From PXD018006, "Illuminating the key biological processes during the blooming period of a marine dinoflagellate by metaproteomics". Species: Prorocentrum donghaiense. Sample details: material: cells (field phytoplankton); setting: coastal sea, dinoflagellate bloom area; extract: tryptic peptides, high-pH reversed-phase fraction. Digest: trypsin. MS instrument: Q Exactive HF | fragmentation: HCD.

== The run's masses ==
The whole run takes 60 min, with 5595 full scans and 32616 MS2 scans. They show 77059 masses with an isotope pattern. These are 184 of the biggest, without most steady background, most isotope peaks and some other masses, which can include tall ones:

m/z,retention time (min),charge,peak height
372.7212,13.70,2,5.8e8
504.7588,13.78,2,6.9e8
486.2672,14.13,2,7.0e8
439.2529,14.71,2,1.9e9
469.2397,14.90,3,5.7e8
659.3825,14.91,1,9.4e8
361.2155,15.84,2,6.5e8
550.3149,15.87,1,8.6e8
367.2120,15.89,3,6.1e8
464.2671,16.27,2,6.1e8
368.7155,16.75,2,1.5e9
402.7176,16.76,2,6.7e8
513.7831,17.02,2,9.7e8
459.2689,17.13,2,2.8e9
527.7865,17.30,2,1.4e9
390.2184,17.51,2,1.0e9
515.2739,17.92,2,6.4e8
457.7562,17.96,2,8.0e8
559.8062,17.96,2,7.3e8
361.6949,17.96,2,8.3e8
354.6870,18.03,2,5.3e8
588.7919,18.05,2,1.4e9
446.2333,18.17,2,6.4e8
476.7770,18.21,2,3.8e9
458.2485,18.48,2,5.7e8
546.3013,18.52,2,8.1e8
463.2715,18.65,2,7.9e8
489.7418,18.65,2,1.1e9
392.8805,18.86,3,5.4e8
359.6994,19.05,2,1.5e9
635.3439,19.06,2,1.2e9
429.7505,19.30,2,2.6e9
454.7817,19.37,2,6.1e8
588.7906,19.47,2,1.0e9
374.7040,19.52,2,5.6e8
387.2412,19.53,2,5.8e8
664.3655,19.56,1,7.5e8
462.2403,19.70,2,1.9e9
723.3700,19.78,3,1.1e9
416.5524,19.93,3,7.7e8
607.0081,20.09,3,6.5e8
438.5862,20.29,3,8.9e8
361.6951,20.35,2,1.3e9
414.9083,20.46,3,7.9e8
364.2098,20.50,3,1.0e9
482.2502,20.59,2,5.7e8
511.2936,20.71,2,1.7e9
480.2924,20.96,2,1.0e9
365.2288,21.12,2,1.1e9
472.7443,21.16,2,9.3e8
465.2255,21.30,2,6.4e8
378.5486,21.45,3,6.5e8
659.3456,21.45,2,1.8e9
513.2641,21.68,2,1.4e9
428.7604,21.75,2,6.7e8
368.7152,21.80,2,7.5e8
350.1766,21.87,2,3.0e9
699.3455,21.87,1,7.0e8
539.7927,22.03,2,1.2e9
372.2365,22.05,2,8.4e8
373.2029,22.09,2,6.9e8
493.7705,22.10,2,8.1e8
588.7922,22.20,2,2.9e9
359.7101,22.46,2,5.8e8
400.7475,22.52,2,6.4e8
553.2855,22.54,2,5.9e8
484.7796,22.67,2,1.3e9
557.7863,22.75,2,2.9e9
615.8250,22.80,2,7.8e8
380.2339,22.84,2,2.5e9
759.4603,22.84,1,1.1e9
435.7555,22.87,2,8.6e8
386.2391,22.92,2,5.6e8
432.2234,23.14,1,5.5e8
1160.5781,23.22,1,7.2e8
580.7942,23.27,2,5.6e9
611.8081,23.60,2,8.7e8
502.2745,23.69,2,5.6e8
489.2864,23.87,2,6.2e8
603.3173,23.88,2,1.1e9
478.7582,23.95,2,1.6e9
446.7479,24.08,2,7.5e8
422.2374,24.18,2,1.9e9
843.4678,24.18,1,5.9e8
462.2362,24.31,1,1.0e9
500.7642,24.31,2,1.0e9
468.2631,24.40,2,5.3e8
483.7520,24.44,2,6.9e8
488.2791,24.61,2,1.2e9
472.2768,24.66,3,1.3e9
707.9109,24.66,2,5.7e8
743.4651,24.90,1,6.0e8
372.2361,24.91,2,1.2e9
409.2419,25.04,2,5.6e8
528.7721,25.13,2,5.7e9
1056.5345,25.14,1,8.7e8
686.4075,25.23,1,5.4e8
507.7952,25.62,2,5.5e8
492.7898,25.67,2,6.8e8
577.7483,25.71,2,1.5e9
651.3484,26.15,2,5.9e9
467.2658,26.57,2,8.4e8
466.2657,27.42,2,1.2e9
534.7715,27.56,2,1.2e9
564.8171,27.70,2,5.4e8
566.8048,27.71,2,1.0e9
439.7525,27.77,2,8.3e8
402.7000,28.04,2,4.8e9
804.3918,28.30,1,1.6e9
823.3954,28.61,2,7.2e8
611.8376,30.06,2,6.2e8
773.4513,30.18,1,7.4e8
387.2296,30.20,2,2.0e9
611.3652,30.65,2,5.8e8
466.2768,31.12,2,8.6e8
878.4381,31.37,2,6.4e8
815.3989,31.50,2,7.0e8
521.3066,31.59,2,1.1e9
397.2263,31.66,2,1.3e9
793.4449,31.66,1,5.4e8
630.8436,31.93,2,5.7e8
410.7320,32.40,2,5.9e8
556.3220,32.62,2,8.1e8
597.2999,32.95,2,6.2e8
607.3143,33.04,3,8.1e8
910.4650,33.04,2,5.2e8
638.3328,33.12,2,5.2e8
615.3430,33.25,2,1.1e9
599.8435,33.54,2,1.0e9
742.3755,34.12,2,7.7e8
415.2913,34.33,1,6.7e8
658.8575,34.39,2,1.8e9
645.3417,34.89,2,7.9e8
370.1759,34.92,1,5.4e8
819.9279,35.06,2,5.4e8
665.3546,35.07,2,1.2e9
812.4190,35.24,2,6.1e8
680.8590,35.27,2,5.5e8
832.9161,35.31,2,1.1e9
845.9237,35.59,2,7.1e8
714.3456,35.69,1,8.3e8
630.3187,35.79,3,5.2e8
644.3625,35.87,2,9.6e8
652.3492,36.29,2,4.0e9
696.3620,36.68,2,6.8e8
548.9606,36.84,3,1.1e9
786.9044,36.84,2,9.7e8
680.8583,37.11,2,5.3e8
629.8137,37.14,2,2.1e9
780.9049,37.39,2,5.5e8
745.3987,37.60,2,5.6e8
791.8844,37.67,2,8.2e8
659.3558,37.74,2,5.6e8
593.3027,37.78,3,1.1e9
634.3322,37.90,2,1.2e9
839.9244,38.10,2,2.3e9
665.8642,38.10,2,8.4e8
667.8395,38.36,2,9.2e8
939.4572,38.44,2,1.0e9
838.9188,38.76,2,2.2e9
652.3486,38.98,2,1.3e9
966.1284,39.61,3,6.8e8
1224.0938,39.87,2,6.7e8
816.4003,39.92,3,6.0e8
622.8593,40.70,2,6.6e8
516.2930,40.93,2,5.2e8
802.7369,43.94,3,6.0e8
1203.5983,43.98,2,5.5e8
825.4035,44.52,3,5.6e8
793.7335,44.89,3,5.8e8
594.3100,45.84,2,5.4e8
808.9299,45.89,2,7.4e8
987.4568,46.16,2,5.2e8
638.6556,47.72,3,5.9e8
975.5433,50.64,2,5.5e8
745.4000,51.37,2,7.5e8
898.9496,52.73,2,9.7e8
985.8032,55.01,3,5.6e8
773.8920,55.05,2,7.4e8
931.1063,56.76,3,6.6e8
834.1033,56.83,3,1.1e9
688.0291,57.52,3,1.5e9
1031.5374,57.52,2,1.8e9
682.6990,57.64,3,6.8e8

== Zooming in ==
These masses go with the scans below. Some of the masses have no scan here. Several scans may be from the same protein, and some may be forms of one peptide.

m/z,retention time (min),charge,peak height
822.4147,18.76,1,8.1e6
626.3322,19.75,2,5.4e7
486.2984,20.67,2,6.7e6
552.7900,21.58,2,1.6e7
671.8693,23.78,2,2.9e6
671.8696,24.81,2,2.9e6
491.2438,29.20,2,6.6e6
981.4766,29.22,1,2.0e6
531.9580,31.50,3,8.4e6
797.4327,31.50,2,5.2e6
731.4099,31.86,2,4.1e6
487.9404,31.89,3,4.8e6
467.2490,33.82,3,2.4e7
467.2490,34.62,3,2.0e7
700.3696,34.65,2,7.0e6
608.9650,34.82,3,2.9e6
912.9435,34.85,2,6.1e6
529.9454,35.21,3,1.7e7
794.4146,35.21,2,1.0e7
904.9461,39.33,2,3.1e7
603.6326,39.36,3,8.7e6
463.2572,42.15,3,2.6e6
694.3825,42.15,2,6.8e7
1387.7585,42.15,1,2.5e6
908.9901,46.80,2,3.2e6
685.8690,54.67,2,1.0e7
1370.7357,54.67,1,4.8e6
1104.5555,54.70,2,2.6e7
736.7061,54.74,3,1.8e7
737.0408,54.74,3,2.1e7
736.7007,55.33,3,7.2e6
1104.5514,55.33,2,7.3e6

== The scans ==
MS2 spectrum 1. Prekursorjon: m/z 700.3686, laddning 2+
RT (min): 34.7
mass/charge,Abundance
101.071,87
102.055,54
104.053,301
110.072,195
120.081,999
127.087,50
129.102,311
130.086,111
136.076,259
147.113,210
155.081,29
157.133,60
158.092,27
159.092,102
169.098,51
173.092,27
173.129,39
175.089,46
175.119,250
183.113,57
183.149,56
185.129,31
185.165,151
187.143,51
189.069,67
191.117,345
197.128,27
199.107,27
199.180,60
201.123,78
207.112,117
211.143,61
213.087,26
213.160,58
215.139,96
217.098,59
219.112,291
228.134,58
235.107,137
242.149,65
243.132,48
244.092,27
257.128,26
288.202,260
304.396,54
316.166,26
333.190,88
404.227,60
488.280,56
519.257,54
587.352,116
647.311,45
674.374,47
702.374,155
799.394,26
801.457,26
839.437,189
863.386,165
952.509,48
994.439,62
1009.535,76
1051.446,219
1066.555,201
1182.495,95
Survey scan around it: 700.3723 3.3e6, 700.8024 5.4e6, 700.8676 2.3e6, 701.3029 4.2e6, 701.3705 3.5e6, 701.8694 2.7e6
Best candidate: FSVGGLHDVAEIR, probability 99%
Source protein: Lon proteolytic domain-containing protein (PCOR1329_LOCUS40397, A0ABN9TM32, Prorocentrum cordatum)
Ion assignments: {"y1 +R": 175.119, "y2 +I": 288.202, "y4 +AE": 488.280, "y5 +V": 587.352, "y6 +D": 702.374, "y7 +H": 839.437, "y8 +L": 952.509, "y9 +G": 1009.535, "y10 +G": 1066.555, "b2 +FS": 235.107, "y1-NH3": 158.092, "b2-H2O": 217.098, "b3-H2O": 316.166, "a2": 207.112, "int(GGL)": 228.134, "imm E": 102.055, "imm H": 110.072, "imm F": 120.081}

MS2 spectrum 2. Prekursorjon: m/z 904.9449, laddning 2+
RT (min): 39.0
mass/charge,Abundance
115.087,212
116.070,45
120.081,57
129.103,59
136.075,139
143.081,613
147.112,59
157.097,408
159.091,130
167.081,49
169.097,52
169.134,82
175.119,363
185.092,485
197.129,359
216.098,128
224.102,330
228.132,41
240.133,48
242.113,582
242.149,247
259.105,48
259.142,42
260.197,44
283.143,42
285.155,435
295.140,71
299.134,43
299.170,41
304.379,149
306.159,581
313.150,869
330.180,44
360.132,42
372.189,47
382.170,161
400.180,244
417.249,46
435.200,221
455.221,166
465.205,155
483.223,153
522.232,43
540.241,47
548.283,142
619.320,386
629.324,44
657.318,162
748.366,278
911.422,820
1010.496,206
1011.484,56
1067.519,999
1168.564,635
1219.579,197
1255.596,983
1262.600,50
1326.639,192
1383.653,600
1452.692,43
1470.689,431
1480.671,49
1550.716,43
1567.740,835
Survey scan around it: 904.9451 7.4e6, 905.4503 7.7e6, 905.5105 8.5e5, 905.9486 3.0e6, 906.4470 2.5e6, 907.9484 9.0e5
Best candidate: AAVPSGASTGVYEALEMR, probability 99%
Source protein: phosphopyruvate hydratase (PCOR1329_LOCUS6598, A0ABN9PW94, Prorocentrum cordatum)
Ion assignments: {"y1 +R": 175.119, "y2 +M": 306.159, "y3 +E": 435.200, "y4 +L": 548.283, "y5 +A": 619.320, "y6 +E": 748.366, "y7 +Y": 911.422, "y8 +V": 1010.496, "y9 +G": 1067.519, "y10 +T": 1168.564, "y11 +S": 1255.596, "y12 +A": 1326.639, "y13 +G": 1383.653, "y14 +S": 1470.689, "y15 +P": 1567.740, "b2 +AA": 143.081, "b3 +V": 242.149, "y14-H2O": 1452.692, "y15-NH3": 1550.716, "a2": 115.087, "int(GV-CO)": 129.103, "int(GV)": 157.097, "int(PS-H2O)": 167.081, "int(VP-CO)": 169.134, "int(PS)": 185.092, "int(VP)": 197.129, "int(SGA)": 216.098, "int(PSG-H2O)": 224.102, "int(PSG)": 242.113, "int(PSGA)": 313.150, "int(PSGAS)": 400.180, "imm Y": 136.075}

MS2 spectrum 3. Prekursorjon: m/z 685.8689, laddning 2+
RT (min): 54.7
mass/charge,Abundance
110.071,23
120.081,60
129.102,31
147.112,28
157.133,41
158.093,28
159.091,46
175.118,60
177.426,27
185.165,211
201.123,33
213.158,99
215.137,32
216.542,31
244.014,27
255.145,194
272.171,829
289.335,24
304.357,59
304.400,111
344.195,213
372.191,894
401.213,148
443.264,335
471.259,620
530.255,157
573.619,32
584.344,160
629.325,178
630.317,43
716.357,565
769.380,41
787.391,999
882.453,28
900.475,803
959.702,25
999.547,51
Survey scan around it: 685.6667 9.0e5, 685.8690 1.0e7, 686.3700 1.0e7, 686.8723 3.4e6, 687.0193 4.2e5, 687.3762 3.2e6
Best candidate: [Gln->pyro-Glu]-QFLVLASVEEPR, probability 99%
Source protein: Uncharacterized protein (PCOR1329_LOCUS1933, A0ABN9PCZ0, Prorocentrum cordatum)
Ion assignments: {"y1 +R": 175.118, "y2 +P": 272.171, "y3 +E": 401.213, "y4 +E": 530.255, "y5 +V": 629.325, "y6 +S": 716.357, "y7 +A": 787.391, "y8 +L": 900.475, "y9 +V": 999.547, "b3 +[Gln->pyro-Glu]-QFL": 372.191, "b4 +V": 471.259, "b5 +L": 584.344, "y1-NH3": 158.093, "y2-NH3": 255.145, "y7-H2O": 769.380, "a3": 344.195, "a4": 443.264, "int(LV-CO)": 185.165, "int(LV)": 213.158, "imm F": 120.081}

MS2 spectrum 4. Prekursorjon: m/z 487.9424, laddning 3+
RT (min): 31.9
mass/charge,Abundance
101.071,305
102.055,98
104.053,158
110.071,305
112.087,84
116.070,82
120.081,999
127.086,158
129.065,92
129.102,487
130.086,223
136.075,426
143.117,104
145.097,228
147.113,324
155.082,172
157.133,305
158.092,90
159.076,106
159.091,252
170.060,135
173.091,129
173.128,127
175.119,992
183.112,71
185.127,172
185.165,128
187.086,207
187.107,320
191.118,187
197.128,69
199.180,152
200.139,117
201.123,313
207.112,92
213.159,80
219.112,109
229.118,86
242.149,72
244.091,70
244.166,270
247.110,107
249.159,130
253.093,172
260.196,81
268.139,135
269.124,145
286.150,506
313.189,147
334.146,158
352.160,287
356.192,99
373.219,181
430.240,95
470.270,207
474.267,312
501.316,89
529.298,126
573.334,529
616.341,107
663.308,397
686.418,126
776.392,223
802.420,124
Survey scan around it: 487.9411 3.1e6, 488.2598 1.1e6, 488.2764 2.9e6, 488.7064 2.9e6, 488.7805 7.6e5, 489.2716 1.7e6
Best candidate: HDVPVDIIVTPTR, probability 99%
Source protein: 5-formyltetrahydrofolate cyclo-ligase (PCOR1329_LOCUS20585, A0ABN9RGQ3, Prorocentrum cordatum)
Ion assignments: {"y1 +R": 175.119, "y3 +PT": 373.219, "y4 +T": 474.267, "y5 +V": 573.334, "y6 +I": 686.418, "b2 +HD": 253.093, "b3 +V": 352.160, "b6 +PVD": 663.308, "b7 +I": 776.392, "y1-NH3": 158.092, "y3-NH3": 356.192, "b3-H2O": 334.146, "imm H": 110.071, "imm R-NH3": 112.087}

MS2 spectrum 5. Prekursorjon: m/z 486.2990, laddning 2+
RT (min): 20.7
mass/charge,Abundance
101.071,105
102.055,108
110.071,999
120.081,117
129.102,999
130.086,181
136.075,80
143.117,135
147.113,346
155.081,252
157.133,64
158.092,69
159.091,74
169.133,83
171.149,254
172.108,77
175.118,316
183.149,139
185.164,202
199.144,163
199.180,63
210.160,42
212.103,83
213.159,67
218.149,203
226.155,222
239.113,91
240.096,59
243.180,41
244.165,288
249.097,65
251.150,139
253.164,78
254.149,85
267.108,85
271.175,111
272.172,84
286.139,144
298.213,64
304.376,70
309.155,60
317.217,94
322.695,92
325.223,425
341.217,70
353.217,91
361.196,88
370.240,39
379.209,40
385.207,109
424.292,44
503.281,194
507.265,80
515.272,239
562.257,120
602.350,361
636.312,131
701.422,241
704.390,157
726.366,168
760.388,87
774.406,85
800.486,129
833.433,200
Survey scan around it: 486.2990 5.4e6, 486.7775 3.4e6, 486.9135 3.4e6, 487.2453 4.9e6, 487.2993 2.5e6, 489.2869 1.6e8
Best candidate: [Carbamyl]-KVVVGEVAK, probability 90%
Source protein: Uncharacterized protein (PCOR1329_LOCUS23340, A0ABN9RVA1, Prorocentrum cordatum)
Ion assignments: {"y1 +K": 147.113, "y2 +A": 218.149, "y3 +V": 317.217, "y5 +GE": 503.281, "y6 +V": 602.350, "y7 +V": 701.422, "y8 +V": 800.486, "b1 +[Carbamyl]-K": 172.108, "b2 +V": 271.175, "b3 +V": 370.240, "y1-H2O": 129.102, "y1-NH3": 130.086, "b2-H2O": 253.164, "b2-NH3": 254.149, "b3-NH3": 353.217, "b4-H2O(2+)": 226.155, "a2": 243.180, "int(VGE)": 286.139, "int(VVV)": 298.213, "int(VVGE)": 385.207, "imm E": 102.055}

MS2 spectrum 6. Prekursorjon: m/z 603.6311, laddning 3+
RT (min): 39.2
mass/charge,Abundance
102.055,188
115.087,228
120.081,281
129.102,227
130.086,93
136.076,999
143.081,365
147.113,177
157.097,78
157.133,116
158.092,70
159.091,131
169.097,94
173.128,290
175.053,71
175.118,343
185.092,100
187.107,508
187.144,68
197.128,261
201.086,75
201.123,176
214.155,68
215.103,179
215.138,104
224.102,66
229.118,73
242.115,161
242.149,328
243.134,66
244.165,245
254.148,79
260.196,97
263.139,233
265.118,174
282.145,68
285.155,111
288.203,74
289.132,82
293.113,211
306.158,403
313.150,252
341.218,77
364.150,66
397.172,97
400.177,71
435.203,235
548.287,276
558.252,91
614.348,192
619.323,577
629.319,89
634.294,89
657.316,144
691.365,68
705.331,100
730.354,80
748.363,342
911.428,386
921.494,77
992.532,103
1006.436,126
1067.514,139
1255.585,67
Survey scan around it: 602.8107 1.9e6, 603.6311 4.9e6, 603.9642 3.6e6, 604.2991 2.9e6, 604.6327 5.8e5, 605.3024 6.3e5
The same neutral mass as scan 2, in a different charge state and at about the same time. Recurring here: that scan's y2, y3, y4, y5, y6, y7, y9 and y11.
Best candidate: AAVPSGASTGVYEALEMR, probability 99%
Source protein: phosphopyruvate hydratase (PCOR1329_LOCUS6598, A0ABN9PW94, Prorocentrum cordatum)
Ion assignments: {"y1 +R": 175.118, "y2 +M": 306.158, "y3 +E": 435.203, "y4 +L": 548.287, "y5 +A": 619.323, "y6 +E": 748.363, "y7 +Y": 911.428, "y9 +GV": 1067.514, "y11 +ST": 1255.585, "b2 +AA": 143.081, "b3 +V": 242.149, "y1-NH3": 158.092, "y2-NH3": 289.132, "y6-H2O": 730.354, "a2": 115.087, "a3": 214.155, "int(GV-CO)": 129.102, "int(GV)": 157.097, "int(PS)": 185.092, "int(VP)": 197.128, "int(EA)": 201.086, "int(LE-CO)": 215.138, "int(PSG-H2O)": 224.102, "int(PSG)": 242.115, "int(LE)": 243.134, "int(VY)": 263.139, "int(YE-CO)": 265.118, "int(YE)": 293.113, "int(PSGA)": 313.150, "int(YEA)": 364.150, "imm E": 102.055, "imm Y": 136.076}

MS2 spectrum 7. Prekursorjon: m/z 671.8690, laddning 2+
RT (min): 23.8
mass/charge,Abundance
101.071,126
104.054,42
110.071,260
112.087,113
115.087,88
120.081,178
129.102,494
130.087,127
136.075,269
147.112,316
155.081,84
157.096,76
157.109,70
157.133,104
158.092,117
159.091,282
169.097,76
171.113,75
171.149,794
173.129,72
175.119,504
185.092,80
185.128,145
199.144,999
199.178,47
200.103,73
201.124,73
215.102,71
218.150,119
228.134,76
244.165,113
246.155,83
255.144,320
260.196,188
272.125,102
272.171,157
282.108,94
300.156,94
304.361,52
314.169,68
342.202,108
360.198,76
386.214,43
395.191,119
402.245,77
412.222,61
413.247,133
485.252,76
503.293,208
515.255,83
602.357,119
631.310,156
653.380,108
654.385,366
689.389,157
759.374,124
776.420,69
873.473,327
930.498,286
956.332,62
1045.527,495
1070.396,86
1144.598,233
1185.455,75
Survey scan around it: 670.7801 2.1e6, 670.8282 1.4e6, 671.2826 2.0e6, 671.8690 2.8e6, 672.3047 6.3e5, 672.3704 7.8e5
Best candidate: VVVDGPSSVTGVAR, probability 99%
Source protein: Large ribosomal subunit protein eL14 domain-containing protein (PCOR1329_LOCUS5864, A0ABN9Q0M9, Prorocentrum cordatum)
Ion assignments: {"y1 +R": 175.119, "y2 +A": 246.155, "y4 +GV": 402.245, "y5 +T": 503.293, "y6 +V": 602.357, "y7 +S": 689.389, "y8 +S": 776.420, "y9 +P": 873.473, "y10 +G": 930.498, "y11 +D": 1045.527, "y12 +V": 1144.598, "b2 +VV": 199.144, "y1-H2O": 157.109, "y1-NH3": 158.092, "a2": 171.149, "int(GV-CO)": 129.102, "int(GP)": 155.081, "int(GV)": 157.096, "int(VA)": 171.113, "int(VT-CO)": 173.129, "int(PS)": 185.092, "int(VT)": 201.124, "int(VD)": 215.102, "int(GVA)": 228.134, "int(VDG)": 272.125, "int(VVD)": 314.169, "imm R-NH3": 112.087}

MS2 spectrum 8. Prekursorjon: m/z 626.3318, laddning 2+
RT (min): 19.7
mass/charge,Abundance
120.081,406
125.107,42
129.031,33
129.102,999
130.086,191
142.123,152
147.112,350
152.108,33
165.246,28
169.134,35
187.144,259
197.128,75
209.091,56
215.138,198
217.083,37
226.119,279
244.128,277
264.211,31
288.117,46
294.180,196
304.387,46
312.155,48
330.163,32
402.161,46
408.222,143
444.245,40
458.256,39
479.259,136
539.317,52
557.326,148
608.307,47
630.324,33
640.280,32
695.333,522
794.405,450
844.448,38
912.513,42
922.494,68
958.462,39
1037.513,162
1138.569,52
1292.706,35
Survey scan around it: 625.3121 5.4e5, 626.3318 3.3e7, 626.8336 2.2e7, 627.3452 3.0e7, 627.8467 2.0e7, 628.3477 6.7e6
Best candidate: LTDKVSEANFK, probability 99%
Source protein: Uncharacterized protein (PCOR1329_LOCUS23340, A0ABN9RVA1, Prorocentrum cordatum)
Ion assignments: {"y1 +K": 147.112, "y2 +F": 294.180, "y3 +N": 408.222, "y4 +A": 479.259, "y5 +E": 608.307, "y6 +S": 695.333, "y7 +V": 794.405, "y8 +K": 922.494, "y9 +D": 1037.513, "y10 +T": 1138.569, "b2 +LT": 215.138, "b3 +D": 330.163, "b4 +K": 458.256, "b5 +V": 557.326, "b8 +SEA": 844.448, "y1-H2O": 129.102, "y1-NH3": 130.086, "b2-H2O": 197.128, "b3-H2O": 312.155, "b5-H2O": 539.317, "a2": 187.144, "int(TD)": 217.083, "int(DK)": 244.128, "int(SEA)": 288.117, "int(SEAN)": 402.161, "int(TDKV)": 444.245, "imm F": 120.081}

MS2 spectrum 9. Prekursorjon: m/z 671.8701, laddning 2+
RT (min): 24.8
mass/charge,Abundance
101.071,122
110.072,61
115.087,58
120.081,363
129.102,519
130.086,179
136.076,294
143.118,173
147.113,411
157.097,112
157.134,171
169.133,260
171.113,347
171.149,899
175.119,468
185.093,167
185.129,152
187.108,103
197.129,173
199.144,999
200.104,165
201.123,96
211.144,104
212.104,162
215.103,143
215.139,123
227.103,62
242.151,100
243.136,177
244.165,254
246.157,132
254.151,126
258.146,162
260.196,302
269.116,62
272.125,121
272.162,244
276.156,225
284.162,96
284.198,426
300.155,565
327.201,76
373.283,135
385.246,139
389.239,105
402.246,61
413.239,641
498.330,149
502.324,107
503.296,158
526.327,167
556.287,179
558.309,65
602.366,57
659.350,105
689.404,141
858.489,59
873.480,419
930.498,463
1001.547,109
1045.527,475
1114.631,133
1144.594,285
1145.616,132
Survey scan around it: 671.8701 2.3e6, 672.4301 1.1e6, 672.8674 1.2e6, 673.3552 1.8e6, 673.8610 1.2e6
The same precursor as scan 7. Recurring here: scan 7's y4, y5, y6, y7, y9, y10, y11 and y12.
Best candidate: VVVDGPSSVTGVAR, probability 99%
Source protein: Large ribosomal subunit protein eL14 domain-containing protein (PCOR1329_LOCUS5864, A0ABN9Q0M9, Prorocentrum cordatum)
Ion assignments: {"y1 +R": 175.119, "y2 +A": 246.157, "y4 +GV": 402.246, "y5 +T": 503.296, "y6 +V": 602.366, "y7 +S": 689.404, "y9 +PS": 873.480, "y10 +G": 930.498, "y11 +D": 1045.527, "y12 +V": 1144.594, "b2 +VV": 199.144, "b4 +VD": 413.239, "a2": 171.149, "a4": 385.246, "int(VTG)": 258.146, "int(VDG)": 272.125}

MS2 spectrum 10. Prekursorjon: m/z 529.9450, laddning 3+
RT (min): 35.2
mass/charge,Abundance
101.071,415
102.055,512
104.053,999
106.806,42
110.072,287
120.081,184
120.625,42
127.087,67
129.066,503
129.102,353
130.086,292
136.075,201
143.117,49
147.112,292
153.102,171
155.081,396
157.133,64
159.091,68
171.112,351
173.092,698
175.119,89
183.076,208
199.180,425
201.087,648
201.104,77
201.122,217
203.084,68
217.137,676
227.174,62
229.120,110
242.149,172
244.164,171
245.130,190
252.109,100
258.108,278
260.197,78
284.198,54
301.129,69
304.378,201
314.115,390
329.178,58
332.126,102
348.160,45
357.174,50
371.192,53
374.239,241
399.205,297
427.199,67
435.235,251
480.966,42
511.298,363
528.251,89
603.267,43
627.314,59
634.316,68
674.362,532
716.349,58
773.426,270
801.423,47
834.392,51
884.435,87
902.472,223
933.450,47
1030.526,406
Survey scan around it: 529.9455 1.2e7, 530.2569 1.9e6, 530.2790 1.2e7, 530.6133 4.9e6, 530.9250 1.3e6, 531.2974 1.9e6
Best candidate: EAMIIGAEVYHNLK, probability 99%
Source protein: a variant or close relative of phosphopyruvate hydratase (PCOR1329_LOCUS6598, A0ABN9PW94, Prorocentrum cordatum)
Ion assignments: {"y1 +K": 147.112, "y2 +L": 260.197, "y3 +N": 374.239, "y4 +H": 511.298, "y5 +Y": 674.362, "y6 +V": 773.426, "y7 +E": 902.472, "y9 +GA": 1030.526, "b2 +EA": 201.087, "b3 +M": 332.126, "y1-H2O": 129.102, "y1-NH3": 130.086, "b2-H2O": 183.076, "b3-H2O": 314.115, "b4-H2O": 427.199, "a1": 102.055, "a2": 173.092, "int(GA-CO)": 101.071, "int(GA)": 129.066, "int(IG-CO)": 143.117, "int(IG)": 171.112, "int(II-CO)": 199.180, "int(EV-CO)": 201.122, "int(AM)": 203.084, "int(MI-CO)": 217.137, "int(II)": 227.174, "int(EV)": 229.120, "int(IGA)": 242.149, "int(MI)": 245.130, "int(HN)": 252.109, "int(GAE)": 258.108, "int(IIG)": 284.198, "int(YH)": 301.129, "int(GAEV)": 357.174, "int(IGAE)": 371.192, "int(YHNL)": 528.251, "imm M": 104.053, "imm H": 110.072, "imm Y": 136.075}

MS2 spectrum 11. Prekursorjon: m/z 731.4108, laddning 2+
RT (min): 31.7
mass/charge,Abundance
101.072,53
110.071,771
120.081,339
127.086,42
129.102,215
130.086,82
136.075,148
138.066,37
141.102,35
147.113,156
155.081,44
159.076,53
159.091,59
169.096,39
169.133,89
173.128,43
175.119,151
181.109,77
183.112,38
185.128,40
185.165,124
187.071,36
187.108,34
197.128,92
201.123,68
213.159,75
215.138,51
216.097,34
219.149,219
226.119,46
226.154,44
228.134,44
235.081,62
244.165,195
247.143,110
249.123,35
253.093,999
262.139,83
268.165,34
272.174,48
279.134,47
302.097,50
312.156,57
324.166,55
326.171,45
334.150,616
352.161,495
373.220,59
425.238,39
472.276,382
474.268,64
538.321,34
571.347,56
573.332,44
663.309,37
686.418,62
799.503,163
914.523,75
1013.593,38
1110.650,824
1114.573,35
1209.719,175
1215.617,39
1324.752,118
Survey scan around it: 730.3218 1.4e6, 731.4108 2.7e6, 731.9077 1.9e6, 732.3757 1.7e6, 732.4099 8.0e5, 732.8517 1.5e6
Same neutral mass as scan 4, in a different charge state and at about the same time. Recurring here: scan 4's b2, b3, b6, y1, y3, y4, y5 and y6.
Best candidate: HDVPVDIIVTPTR, probability 90%
Source protein: 5-formyltetrahydrofolate cyclo-ligase (PCOR1329_LOCUS20585, A0ABN9RGQ3, Prorocentrum cordatum)
Ion assignments: {"y1 +R": 175.119, "y3 +PT": 373.220, "y4 +T": 474.268, "y5 +V": 573.332, "y6 +I": 686.418, "y7 +I": 799.503, "y8 +D": 914.523, "y9 +V": 1013.593, "y10 +P": 1110.650, "y11 +V": 1209.719, "y12 +D": 1324.752, "b2 +HD": 253.093, "b3 +V": 352.161, "b6 +PVD": 663.309, "b2-H2O": 235.081, "b3-H2O": 334.150, "a3": 324.166, "int(VP-CO)": 169.133, "int(VT-CO)": 173.128, "int(VT-H2O)": 183.112, "int(IV-CO)": 185.165, "int(VP)": 197.128, "int(VT)": 201.123, "int(IV)": 213.159, "int(DVP)": 312.156, "int(PVDI)": 425.238, "int(PVDII)": 538.321, "imm H": 110.071}

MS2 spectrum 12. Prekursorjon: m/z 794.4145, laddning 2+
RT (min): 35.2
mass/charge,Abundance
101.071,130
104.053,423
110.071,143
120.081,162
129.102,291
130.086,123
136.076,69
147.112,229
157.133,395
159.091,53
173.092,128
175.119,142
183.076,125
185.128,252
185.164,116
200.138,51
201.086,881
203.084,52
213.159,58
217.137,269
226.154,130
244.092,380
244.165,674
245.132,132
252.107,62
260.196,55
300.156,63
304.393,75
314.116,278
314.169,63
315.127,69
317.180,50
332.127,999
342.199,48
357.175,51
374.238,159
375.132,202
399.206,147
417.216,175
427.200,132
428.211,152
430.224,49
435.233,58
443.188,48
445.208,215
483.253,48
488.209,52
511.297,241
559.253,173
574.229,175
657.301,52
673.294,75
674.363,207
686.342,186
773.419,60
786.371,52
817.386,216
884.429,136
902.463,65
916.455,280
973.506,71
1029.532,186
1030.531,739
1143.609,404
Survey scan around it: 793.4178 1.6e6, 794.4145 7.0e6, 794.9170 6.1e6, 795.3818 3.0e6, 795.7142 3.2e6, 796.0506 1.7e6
The same neutral mass as scan 10, at another charge and at about the same time. The peaks in common include scan 10's y1, y2, y3, y4, y5, y6, y7 and y9.
Best candidate: EAMIIGAEVYHNLK, probability 99%
Source protein: a variant or close relative of phosphopyruvate hydratase (PCOR1329_LOCUS6598, A0ABN9PW94, Prorocentrum cordatum)
Ion assignments: {"y1 +K": 147.112, "y2 +L": 260.196, "y3 +N": 374.238, "y4 +H": 511.297, "y5 +Y": 674.363, "y6 +V": 773.419, "y7 +E": 902.463, "y8 +A": 973.506, "y9 +G": 1030.531, "y10 +I": 1143.609, "b2 +EA": 201.086, "b3 +M": 332.127, "b4 +I": 445.208, "y1-H2O": 129.102, "y1-NH3": 130.086, "b2-H2O": 183.076, "b3-H2O": 314.116, "b4-H2O": 427.200, "a2": 173.092, "a4": 417.216, "int(AM)": 203.084, "int(MI-CO)": 217.137, "int(MI)": 245.132, "int(HN)": 252.107, "int(AEV)": 300.156, "int(GAEV)": 357.175, "imm M": 104.053, "imm H": 110.071, "imm Y": 136.076}

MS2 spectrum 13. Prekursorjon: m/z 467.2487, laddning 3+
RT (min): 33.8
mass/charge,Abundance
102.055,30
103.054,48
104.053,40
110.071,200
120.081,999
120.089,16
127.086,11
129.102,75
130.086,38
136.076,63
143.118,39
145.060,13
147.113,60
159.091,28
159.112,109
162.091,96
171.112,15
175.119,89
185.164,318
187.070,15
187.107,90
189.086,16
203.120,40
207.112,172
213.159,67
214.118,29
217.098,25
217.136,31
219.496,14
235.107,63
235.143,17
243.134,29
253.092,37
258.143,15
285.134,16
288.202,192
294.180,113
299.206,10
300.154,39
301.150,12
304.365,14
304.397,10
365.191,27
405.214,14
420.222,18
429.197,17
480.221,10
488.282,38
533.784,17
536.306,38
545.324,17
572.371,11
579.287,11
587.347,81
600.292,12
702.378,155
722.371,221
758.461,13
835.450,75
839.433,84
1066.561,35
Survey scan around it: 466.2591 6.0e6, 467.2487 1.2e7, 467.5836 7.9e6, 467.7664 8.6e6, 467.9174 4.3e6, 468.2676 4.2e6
Same neutral mass as scan 1, in a different charge state. The peaks in common include that scan's b2, y1, y2, y4, y5, y6, y7 and y10.
Best candidate: FSVGGLHDVAEIR, probability 99%
Source protein: Lon proteolytic domain-containing protein (PCOR1329_LOCUS40397, A0ABN9TM32, Prorocentrum cordatum)
Ion assignments: {"y1 +R": 175.119, "y2 +I": 288.202, "y4 +AE": 488.282, "y5 +V": 587.347, "y5(2+)": 294.180, "y6 +D": 702.378, "y7 +H": 839.433, "y7(2+)": 420.222, "y10 +GGL": 1066.561, "y10(2+)": 533.784, "b2 +FS": 235.107, "b2-H2O": 217.098, "a2": 207.112, "int(GL-CO)": 143.118, "int(SV-CO)": 159.112, "int(GL)": 171.112, "int(SV)": 187.107, "int(VGG)": 214.118, "int(EI)": 243.134, "int(HD)": 253.092, "int(VAE)": 300.154, "int(SVGG)": 301.150, "int(GGLH)": 365.191, "imm E": 102.055, "imm H": 110.071, "imm F": 120.081}

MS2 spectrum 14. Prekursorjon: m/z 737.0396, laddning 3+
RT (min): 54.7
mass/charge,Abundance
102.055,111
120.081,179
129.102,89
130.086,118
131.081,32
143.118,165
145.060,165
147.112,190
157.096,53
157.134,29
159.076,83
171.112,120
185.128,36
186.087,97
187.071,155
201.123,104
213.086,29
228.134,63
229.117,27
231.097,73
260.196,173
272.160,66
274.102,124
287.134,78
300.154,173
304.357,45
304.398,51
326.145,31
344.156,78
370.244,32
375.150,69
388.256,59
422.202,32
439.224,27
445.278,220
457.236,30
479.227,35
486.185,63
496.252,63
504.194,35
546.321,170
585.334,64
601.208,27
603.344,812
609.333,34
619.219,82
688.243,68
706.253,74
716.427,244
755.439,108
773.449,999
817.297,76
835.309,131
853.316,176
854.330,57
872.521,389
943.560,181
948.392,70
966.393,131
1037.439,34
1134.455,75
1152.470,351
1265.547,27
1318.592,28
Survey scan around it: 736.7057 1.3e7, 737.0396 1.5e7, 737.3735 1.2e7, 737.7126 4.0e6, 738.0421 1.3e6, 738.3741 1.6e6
Best candidate: SGETEDSFIADLAVGLGTGQIK as its M+1 isotope, probability 99%
Source protein: phosphopyruvate hydratase (PCOR1329_LOCUS6598, A0ABN9PW94, Prorocentrum cordatum)
Ion assignments: {"y1 +K": 147.112, "y2 +I": 260.196, "y3 +Q": 388.256, "y4 +G": 445.278, "y5 +T": 546.321, "y6 +G": 603.344, "y7 +L": 716.427, "y8 +G": 773.449, "y9 +V": 872.521, "y10 +A": 943.560, "b2 +SG": 145.060, "b3 +E": 274.102, "b4 +T": 375.150, "b5 +E": 504.194, "b6 +D": 619.219, "b7 +S": 706.253, "b8 +F": 853.316, "b9 +I": 966.393, "b10 +A": 1037.439, "b11 +D": 1152.470, "b12 +L": 1265.547, "y1-H2O": 129.102, "y1-NH3": 130.086, "y3-H2O": 370.244, "y6-H2O": 585.334, "y8-H2O": 755.439, "b5-H2O": 486.185, "b6-H2O": 601.208, "b7-H2O": 688.243, "b8-H2O": 835.309, "b9-H2O": 948.392, "b11-H2O": 1134.455, "b13-H2O": 1318.592, "int(GT-CO)": 131.081, "int(AV-CO)": 143.118, "int(VG)": 157.096, "int(IA-CO)": 157.134, "int(GT)": 159.076, "int(AV)": 171.112, "int(IA)": 185.128, "int(GQ)": 186.087, "int(GE)": 187.071, "int(DL-CO)": 201.123, "int(ET-H2O)": 213.086, "int(AVG)": 228.134, "int(DL)": 229.117, "int(ET)": 231.097, "int(LGT)": 272.160, "int(TGQ)": 287.134, "int(IAD)": 300.154, "int(GTGQ)": 344.156, "imm E": 102.055, "imm F": 120.081}

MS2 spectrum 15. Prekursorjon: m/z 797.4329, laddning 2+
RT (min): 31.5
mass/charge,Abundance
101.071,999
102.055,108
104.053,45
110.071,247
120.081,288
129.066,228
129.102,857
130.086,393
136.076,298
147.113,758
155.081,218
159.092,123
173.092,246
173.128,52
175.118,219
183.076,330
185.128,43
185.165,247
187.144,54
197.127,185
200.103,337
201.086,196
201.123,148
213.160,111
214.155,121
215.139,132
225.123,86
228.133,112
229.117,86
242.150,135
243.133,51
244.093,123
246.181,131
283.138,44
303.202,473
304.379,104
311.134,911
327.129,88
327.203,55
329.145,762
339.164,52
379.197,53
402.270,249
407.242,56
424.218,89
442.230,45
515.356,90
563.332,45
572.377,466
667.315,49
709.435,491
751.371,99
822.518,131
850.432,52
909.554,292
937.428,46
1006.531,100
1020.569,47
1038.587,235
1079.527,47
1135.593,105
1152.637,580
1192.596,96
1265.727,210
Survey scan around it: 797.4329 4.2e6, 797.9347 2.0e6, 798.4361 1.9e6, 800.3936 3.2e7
Best candidate: EAQLNESIHGLVGVK, probability 99%
Source protein: Uncharacterized protein (PCOR1329_LOCUS23340, A0ABN9RVA1, Prorocentrum cordatum)
Ion assignments: {"y1 +K": 147.113, "y2 +V": 246.181, "y3 +G": 303.202, "y4 +V": 402.270, "y5 +L": 515.356, "y6 +G": 572.377, "y7 +H": 709.435, "y8 +I": 822.518, "y9 +S": 909.554, "y10 +E": 1038.587, "y11 +N": 1152.637, "y12 +L": 1265.727, "b2 +EA": 201.086, "b3 +Q": 329.145, "b4 +L": 442.230, "b11": 1192.596, "y1-H2O": 129.102, "y1-NH3": 130.086, "y10-H2O": 1020.569, "b2-H2O": 183.076, "b3-H2O": 311.134, "b4-H2O": 424.218, "a1": 102.055, "a2": 173.092, "int(SI-CO)": 173.128, "int(LV-CO)": 185.165, "int(AQ)": 200.103, "int(SI)": 201.123, "int(LV)": 213.160, "int(QL-CO)": 214.155, "int(LN)": 228.133, "int(QL)": 242.150, "int(NE)": 244.093, "int(GLVG)": 327.203, "int(HGLV)": 407.242, "imm Q": 101.071, "imm H": 110.071}

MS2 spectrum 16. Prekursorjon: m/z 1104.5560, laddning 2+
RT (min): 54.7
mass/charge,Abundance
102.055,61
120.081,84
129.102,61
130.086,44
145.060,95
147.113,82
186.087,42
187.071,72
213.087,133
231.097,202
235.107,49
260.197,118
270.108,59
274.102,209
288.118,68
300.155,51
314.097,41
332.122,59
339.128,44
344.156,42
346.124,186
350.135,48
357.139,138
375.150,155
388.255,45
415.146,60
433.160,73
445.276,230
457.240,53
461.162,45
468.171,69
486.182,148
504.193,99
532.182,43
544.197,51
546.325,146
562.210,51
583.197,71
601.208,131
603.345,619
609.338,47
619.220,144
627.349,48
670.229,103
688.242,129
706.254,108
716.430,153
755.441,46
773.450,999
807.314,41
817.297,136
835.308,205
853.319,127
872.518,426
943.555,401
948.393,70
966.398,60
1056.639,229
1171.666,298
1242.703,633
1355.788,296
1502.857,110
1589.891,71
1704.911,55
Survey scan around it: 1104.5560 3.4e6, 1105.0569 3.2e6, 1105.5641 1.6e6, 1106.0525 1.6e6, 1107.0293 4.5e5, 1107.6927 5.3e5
Best candidate: SGETEDSFIADLAVGLGTGQIK, probability 99%
Source protein: phosphopyruvate hydratase (PCOR1329_LOCUS6598, A0ABN9PW94, Prorocentrum cordatum)
Ion assignments: {"y1 +K": 147.113, "y2 +I": 260.197, "y3 +Q": 388.255, "y4 +G": 445.276, "y5 +T": 546.325, "y6 +G": 603.345, "y7 +L": 716.430, "y8 +G": 773.450, "y9 +V": 872.518, "y10 +A": 943.555, "y11 +L": 1056.639, "y12 +D": 1171.666, "y13 +A": 1242.703, "y14 +I": 1355.788, "y15 +F": 1502.857, "y16 +S": 1589.891, "y17 +D": 1704.911, "b2 +SG": 145.060, "b3 +E": 274.102, "b4 +T": 375.150, "b5 +E": 504.193, "b6 +D": 619.220, "b7 +S": 706.254, "b8 +F": 853.319, "b9 +I": 966.398, "y1-H2O": 129.102, "y1-NH3": 130.086, "y8-H2O": 755.441, "b4-H2O": 357.139, "b5-H2O": 486.182, "b6-H2O": 601.208, "b7-H2O": 688.242, "b8-H2O": 835.308, "b9-H2O": 948.393, "int(GQ)": 186.087, "int(GE)": 187.071, "int(ET-H2O)": 213.087, "int(ET)": 231.097, "int(SF)": 235.107, "int(GET-H2O)": 270.108, "int(GET)": 288.118, "int(IAD)": 300.155, "int(DSF-H2O)": 332.122, "int(GTGQ)": 344.156, "int(TED)": 346.124, "int(DSF)": 350.135, "imm E": 102.055, "imm F": 120.081}

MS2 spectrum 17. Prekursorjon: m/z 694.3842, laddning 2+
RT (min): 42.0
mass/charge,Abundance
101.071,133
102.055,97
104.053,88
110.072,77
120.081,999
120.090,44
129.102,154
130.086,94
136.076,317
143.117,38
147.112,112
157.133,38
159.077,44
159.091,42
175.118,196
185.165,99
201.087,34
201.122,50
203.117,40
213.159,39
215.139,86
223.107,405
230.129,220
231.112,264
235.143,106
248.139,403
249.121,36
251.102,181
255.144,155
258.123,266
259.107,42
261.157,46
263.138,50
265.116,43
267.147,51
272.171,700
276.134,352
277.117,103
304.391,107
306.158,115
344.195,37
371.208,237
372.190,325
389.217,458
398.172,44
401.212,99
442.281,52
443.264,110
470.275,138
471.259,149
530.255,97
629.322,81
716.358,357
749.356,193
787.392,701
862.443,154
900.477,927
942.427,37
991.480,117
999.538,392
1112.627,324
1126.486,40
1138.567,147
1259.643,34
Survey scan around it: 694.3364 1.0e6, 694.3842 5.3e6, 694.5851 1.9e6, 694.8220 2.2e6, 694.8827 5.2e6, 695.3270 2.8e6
Against scan 3, the neutral mass is about 17.03 Da heavier. Shared peaks include that scan's y2, y3, y4, y5, y6, y7, y8 and y9. Moved by the same mass: that scan's b3 to 389.217.
Best candidate: QFLVLASVEEPR, probability 99%
Source protein: Uncharacterized protein (PCOR1329_LOCUS1933, A0ABN9PCZ0, Prorocentrum cordatum)
Ion assignments: {"y1 +R": 175.118, "y2 +P": 272.171, "y3 +E": 401.212, "y4 +E": 530.255, "y5 +V": 629.322, "y6 +S": 716.358, "y7 +A": 787.392, "y8 +L": 900.477, "y9 +V": 999.538, "y10 +L": 1112.627, "b2 +QF": 276.134, "b3 +L": 389.217, "y2-NH3": 255.144, "b2-H2O": 258.123, "b2-NH3": 259.107, "b3-H2O": 371.208, "b3-NH3": 372.190, "b4-H2O": 470.275, "b4-NH3": 471.259, "a1": 101.071, "a2": 248.139, "int(AS)": 159.077, "int(LV-CO)": 185.165, "int(LV)": 213.159, "int(FL)": 261.157, "imm E": 102.055, "imm F": 120.081}

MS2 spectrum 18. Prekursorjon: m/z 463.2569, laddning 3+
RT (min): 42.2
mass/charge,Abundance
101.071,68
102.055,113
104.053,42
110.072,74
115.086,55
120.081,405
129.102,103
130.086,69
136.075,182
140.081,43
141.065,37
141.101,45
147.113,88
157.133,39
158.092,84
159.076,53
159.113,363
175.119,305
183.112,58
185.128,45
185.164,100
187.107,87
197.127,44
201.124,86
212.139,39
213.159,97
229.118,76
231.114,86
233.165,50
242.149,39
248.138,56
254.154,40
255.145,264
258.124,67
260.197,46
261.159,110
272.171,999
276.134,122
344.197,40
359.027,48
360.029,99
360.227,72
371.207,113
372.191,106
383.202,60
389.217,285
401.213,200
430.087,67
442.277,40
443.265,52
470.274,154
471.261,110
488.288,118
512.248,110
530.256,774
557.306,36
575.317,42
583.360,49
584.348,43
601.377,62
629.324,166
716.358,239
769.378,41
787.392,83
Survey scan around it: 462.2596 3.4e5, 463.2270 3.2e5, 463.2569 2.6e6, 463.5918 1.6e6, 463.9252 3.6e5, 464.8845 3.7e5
Same neutral mass as scan 17, in a different charge state and at about the same time. Recurring here: that scan's b3, y1, y2, y3, y4, y5, y6 and y7.
Best candidate: QFLVLASVEEPR, probability 99%
Source protein: Uncharacterized protein (PCOR1329_LOCUS1933, A0ABN9PCZ0, Prorocentrum cordatum)
Ion assignments: {"y1 +R": 175.119, "y2 +P": 272.171, "y3 +E": 401.213, "y4 +E": 530.256, "y5 +V": 629.324, "y6 +S": 716.358, "y7 +A": 787.392, "b2 +QF": 276.134, "b3 +L": 389.217, "b4 +V": 488.288, "y1-NH3": 158.092, "y2-NH3": 255.145, "y3-H2O": 383.202, "y4-H2O": 512.248, "y7-H2O": 769.378, "b2-H2O": 258.124, "b3-H2O": 371.207, "b3-NH3": 372.191, "b4-H2O": 470.274, "b4-NH3": 471.261, "b5-H2O": 583.360, "b5-NH3": 584.348, "a1": 101.071, "a2": 248.138, "int(AS-H2O)": 141.065, "int(LA-CO)": 157.133, "int(AS)": 159.076, "int(SV-CO)": 159.113, "int(LA)": 185.128, "int(LV-CO)": 185.164, "int(SV)": 187.107, "int(VE-CO)": 201.124, "int(LV)": 213.159, "int(VE)": 229.118, "int(FL-CO)": 233.165, "int(FL)": 261.159, "int(FLV)": 360.227, "imm E": 102.055, "imm F": 120.081}

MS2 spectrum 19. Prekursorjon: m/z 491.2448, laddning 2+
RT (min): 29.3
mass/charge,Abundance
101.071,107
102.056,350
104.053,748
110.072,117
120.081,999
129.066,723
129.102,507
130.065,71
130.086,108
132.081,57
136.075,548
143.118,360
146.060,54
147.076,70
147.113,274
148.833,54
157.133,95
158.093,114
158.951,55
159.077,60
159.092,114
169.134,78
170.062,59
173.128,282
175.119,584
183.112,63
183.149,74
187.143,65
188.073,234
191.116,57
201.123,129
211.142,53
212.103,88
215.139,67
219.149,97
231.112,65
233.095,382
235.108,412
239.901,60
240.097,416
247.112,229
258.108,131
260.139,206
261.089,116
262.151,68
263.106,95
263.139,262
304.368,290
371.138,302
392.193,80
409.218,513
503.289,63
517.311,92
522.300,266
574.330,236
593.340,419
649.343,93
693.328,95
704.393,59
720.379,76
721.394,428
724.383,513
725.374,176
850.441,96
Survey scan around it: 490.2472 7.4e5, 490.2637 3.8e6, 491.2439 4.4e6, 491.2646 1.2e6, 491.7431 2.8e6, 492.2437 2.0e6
Best candidate: EQMAIFSR, probability 99%
Source protein: EF-hand domain-containing protein (PCOR1329_LOCUS78505, A0ABN9XSQ8, Prorocentrum cordatum)
Ion assignments: {"y1 +R": 175.119, "y2 +S": 262.151, "y3 +F": 409.218, "y4 +I": 522.300, "y5 +A": 593.340, "y6 +M": 724.383, "b2 +EQ": 258.108, "y1-NH3": 158.093, "y3-NH3": 392.193, "b2-H2O": 240.097, "b3-H2O": 371.138, "a1": 102.056, "int(FS)": 235.108, "imm Q": 101.071, "imm M": 104.053, "imm F": 120.081}

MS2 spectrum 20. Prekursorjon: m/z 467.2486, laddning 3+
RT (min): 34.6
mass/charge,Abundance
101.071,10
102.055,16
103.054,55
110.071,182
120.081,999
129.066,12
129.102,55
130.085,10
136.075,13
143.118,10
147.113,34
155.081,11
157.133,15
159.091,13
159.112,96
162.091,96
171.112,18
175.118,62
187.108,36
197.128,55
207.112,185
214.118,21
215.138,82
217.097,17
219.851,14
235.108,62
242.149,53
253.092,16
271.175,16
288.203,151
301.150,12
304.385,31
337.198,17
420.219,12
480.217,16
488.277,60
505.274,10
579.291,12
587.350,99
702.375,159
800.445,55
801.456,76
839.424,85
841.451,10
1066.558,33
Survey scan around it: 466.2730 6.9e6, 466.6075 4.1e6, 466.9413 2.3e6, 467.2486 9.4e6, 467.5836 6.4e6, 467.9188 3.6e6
The same precursor as scan 13. Recurring here: that scan's y1, y2, y4, y5, y6, y7, y7(2+) and y10.
Best candidate: FSVGGLHDVAEIR, probability 99%
Source protein: Lon proteolytic domain-containing protein (PCOR1329_LOCUS40397, A0ABN9TM32, Prorocentrum cordatum)
Ion assignments: {"y1 +R": 175.118, "y2 +I": 288.203, "y4 +AE": 488.277, "y5 +V": 587.350, "y6 +D": 702.375, "y7 +H": 839.424, "y7(2+)": 420.219, "y9(2+) +GL": 505.274, "y10 +G": 1066.558, "b2 +FS": 235.108, "y2-NH3": 271.175, "b2-H2O": 217.097, "a2": 207.112, "int(GL-CO)": 143.118, "int(SV-CO)": 159.112, "int(GL)": 171.112, "int(SV)": 187.108, "int(VGG)": 214.118, "int(HD)": 253.092, "int(SVGG)": 301.150, "imm E": 102.055, "imm H": 110.071, "imm F": 120.081}

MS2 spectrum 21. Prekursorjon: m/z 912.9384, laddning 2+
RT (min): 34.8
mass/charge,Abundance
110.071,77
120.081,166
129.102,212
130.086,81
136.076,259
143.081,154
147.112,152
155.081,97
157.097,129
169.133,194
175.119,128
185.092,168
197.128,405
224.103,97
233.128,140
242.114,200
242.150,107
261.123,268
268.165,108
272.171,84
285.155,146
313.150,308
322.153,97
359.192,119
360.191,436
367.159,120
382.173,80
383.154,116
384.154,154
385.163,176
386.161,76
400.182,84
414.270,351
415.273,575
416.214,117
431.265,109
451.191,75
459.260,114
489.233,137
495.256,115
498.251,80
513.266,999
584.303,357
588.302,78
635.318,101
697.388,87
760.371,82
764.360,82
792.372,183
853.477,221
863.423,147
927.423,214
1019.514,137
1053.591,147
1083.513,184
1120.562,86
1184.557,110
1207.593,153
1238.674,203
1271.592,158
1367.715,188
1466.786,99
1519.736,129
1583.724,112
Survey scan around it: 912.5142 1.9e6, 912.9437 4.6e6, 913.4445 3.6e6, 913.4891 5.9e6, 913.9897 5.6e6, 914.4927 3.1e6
Against scan 2, this peptide measures about 15.99 Da heavier. The peaks in common include scan 2's b2, b3 and y1. Moved by the same mass: scan 2's y2 to 322.153, y3 to 451.191, y5 to 635.318, y6 to 764.360, y7 to 927.423.
Best candidate: AAVPSGASTGVYEALEM[Oxidation]R, probability 90%
Source protein: phosphopyruvate hydratase (PCOR1329_LOCUS6598, A0ABN9PW94, Prorocentrum cordatum)
Ion assignments: {"y1 +R": 175.119, "y2 +M[Oxidation]": 322.153, "y3 +E": 451.191, "y5 +AL": 635.318, "y6 +E": 764.360, "y7 +Y": 927.423, "y9 +GV": 1083.513, "y10 +T": 1184.557, "y11 +S": 1271.592, "y15": 1583.724, "y15(2+)": 792.372, "b2 +AA": 143.081, "b3 +V": 242.150, "y7-CH4SO": 863.423, "y9-CH4SO": 1019.514, "y10-CH4SO": 1120.562, "y11-CH4SO": 1207.593, "y15-CH4SO": 1519.736, "y15-CH4SO(2+)": 760.371, "imm Y": 136.076}
Probable co-eluting peptide: VPYVEGQSIGVIAPGPDK (2+), giving y1 147.112, b2 197.128, y3 359.192, b3 360.191, y4 416.214, b4 459.260, y5 513.266, y6 584.303, b5 588.302, y7 697.388, y9 853.477, y11 1053.591, y13 1238.674, y14 1367.715, y15 1466.786

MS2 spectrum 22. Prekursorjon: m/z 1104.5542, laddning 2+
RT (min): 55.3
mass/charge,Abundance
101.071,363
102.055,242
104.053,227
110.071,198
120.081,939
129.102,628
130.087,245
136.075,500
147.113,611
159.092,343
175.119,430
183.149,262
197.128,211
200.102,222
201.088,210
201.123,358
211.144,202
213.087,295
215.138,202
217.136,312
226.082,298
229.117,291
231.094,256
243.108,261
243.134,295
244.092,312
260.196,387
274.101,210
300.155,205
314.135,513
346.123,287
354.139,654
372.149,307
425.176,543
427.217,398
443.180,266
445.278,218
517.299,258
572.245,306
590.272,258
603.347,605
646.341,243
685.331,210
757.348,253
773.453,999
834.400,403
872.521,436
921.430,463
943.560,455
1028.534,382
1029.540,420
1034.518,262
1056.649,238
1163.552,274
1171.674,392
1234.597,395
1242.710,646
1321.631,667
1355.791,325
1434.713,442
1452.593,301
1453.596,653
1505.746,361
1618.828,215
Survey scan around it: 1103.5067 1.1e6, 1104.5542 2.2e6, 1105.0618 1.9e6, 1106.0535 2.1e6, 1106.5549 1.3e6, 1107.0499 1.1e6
The same precursor as scan 16. Shared peaks include that scan's y6, y8, y9, y10, y11, y12, y13 and y14.
Best candidate: SGETEDSFIADLAVGLGTGQIK, probability 99%
Source protein: phosphopyruvate hydratase (PCOR1329_LOCUS6598, A0ABN9PW94, Prorocentrum cordatum)
Ion assignments: {"y1 +K": 147.113, "y2 +I": 260.196, "y4 +GQ": 445.278, "y6 +GT": 603.347, "y8 +GL": 773.453, "y9 +V": 872.521, "y10 +A": 943.560, "y11 +L": 1056.649, "y12 +D": 1171.674, "y13 +A": 1242.710, "y14 +I": 1355.791, "b3 +SGE": 274.101, "y1-H2O": 129.102, "y1-NH3": 130.087, "int(IAD)": 300.155, "int(TED)": 346.123, "imm Q": 101.071, "imm E": 102.055, "imm F": 120.081}

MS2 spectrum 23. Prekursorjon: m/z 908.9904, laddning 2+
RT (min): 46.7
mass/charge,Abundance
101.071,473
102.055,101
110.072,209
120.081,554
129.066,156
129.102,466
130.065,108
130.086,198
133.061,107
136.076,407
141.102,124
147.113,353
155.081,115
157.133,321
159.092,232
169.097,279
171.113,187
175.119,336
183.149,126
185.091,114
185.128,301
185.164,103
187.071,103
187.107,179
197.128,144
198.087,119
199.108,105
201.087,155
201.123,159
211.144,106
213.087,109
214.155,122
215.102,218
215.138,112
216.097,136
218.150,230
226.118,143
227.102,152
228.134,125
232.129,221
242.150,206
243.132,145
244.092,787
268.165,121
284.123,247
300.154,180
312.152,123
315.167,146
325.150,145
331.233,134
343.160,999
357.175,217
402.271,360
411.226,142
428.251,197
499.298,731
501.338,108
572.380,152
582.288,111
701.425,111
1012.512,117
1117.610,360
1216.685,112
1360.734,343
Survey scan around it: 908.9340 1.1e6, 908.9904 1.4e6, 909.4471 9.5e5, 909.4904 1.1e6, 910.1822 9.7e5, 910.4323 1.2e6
Best candidate: VN[Deamidated]QIGSVSESIEAVALAK as its M+1 isotope, probability 90%
Source protein: phosphopyruvate hydratase (PCOR1329_LOCUS6598, A0ABN9PW94, Prorocentrum cordatum)
Ion assignments: {"y1 +K": 147.113, "y2 +A": 218.150, "y3 +L": 331.233, "y4 +A": 402.271, "y5 +V": 501.338, "y6 +A": 572.380, "y7 +E": 701.425, "y11": 1117.610, "y12 +V": 1216.685, "y14 +GS": 1360.734, "b2 +VN[Deamidated]": 215.102, "b3 +Q": 343.160, "y1-H2O": 129.102, "y1-NH3": 130.086, "y2-NH3": 201.123, "b3-H2O": 325.150, "b6-H2O": 582.288, "a2": 187.107, "a3": 315.167, "int(AVA)": 242.150, "int(EAV)": 300.154, "int(N[Deamidated]QI)": 357.175, "imm Q": 101.071, "imm E": 102.055}

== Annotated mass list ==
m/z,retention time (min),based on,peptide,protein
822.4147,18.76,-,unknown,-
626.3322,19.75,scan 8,LTDKVSEANFK,Uncharacterized protein (A0ABN9RVA1)
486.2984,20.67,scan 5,[Carbamyl]-KVVVGEVAK,Uncharacterized protein (A0ABN9RVA1)
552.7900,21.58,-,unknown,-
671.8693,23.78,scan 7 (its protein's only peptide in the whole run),VVVDGPSSVTGVAR,Large ribosomal subunit protein eL14 domain-containing protein (A0ABN9Q0M9) (rests on one peptide)
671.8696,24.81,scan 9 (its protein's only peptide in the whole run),VVVDGPSSVTGVAR,Large ribosomal subunit protein eL14 domain-containing protein (A0ABN9Q0M9) (rests on one peptide)
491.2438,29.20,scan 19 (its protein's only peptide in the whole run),EQMAIFSR,EF-hand domain-containing protein (A0ABN9XSQ8) (rests on one peptide)
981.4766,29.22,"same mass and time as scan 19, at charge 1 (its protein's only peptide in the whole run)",EQMAIFSR,EF-hand domain-containing protein (A0ABN9XSQ8) (rests on one peptide)
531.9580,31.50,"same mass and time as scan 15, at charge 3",EAQLNESIHGLVGVK,Uncharacterized protein (A0ABN9RVA1)
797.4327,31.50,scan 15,EAQLNESIHGLVGVK,Uncharacterized protein (A0ABN9RVA1)
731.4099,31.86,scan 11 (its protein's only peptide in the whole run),HDVPVDIIVTPTR,5-formyltetrahydrofolate cyclo-ligase (A0ABN9RGQ3) (rests on one peptide)
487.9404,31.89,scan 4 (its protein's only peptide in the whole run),HDVPVDIIVTPTR,5-formyltetrahydrofolate cyclo-ligase (A0ABN9RGQ3) (rests on one peptide)
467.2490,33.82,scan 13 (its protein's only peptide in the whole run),FSVGGLHDVAEIR,Lon proteolytic domain-containing protein (A0ABN9TM32) (rests on one peptide)
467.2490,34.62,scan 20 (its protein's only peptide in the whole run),FSVGGLHDVAEIR,Lon proteolytic domain-containing protein (A0ABN9TM32) (rests on one peptide)
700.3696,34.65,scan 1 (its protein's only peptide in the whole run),FSVGGLHDVAEIR,Lon proteolytic domain-containing protein (A0ABN9TM32) (rests on one peptide)
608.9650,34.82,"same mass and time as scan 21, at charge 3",AAVPSGASTGVYEALEM[Oxidation]R,phosphopyruvate hydratase (A0ABN9PW94)
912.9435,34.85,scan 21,AAVPSGASTGVYEALEM[Oxidation]R,phosphopyruvate hydratase (A0ABN9PW94)
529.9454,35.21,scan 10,EAMIIGAEVYHNLK,a variant or close relative of phosphopyruvate hydratase (A0ABN9PW94)
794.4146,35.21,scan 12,EAMIIGAEVYHNLK,a variant or close relative of phosphopyruvate hydratase (A0ABN9PW94)
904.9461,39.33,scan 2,AAVPSGASTGVYEALEMR,phosphopyruvate hydratase (A0ABN9PW94)
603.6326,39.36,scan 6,AAVPSGASTGVYEALEMR,phosphopyruvate hydratase (A0ABN9PW94)
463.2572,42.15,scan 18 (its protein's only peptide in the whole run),QFLVLASVEEPR,Uncharacterized protein (A0ABN9PCZ0) (rests on one peptide)
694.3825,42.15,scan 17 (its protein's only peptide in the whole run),QFLVLASVEEPR,Uncharacterized protein (A0ABN9PCZ0) (rests on one peptide)
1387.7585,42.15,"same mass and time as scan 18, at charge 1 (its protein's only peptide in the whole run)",QFLVLASVEEPR,Uncharacterized protein (A0ABN9PCZ0) (rests on one peptide)
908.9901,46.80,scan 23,VN[Deamidated]QIGSVSESIEAVALAK as its M+1 isotope,phosphopyruvate hydratase (A0ABN9PW94)
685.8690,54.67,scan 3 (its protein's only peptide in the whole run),[Gln->pyro-Glu]-QFLVLASVEEPR,Uncharacterized protein (A0ABN9PCZ0) (rests on one peptide)
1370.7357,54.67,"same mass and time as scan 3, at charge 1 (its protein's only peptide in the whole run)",[Gln->pyro-Glu]-QFLVLASVEEPR,Uncharacterized protein (A0ABN9PCZ0) (rests on one peptide)
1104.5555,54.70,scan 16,SGETEDSFIADLAVGLGTGQIK,phosphopyruvate hydratase (A0ABN9PW94)
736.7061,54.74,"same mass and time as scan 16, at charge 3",SGETEDSFIADLAVGLGTGQIK,phosphopyruvate hydratase (A0ABN9PW94)
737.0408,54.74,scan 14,SGETEDSFIADLAVGLGTGQIK as its M+1 isotope,phosphopyruvate hydratase (A0ABN9PW94)
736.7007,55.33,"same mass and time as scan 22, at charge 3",SGETEDSFIADLAVGLGTGQIK,phosphopyruvate hydratase (A0ABN9PW94)
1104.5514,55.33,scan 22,SGETEDSFIADLAVGLGTGQIK,phosphopyruvate hydratase (A0ABN9PW94)

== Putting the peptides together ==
- Scans 2, 6, 10, 12, 14, 16, 21, 22 and 23: 4 peptides of phosphopyruvate hydratase (PCOR1329_LOCUS6598, A0ABN9PW94, Prorocentrum cordatum) or of its close relatives.
- Scans 5, 8 and 15: 3 peptides of Uncharacterized protein (PCOR1329_LOCUS23340, A0ABN9RVA1, Prorocentrum cordatum). These scans cover residues 362-376, 412-420 and 505-515 of its 681 residues.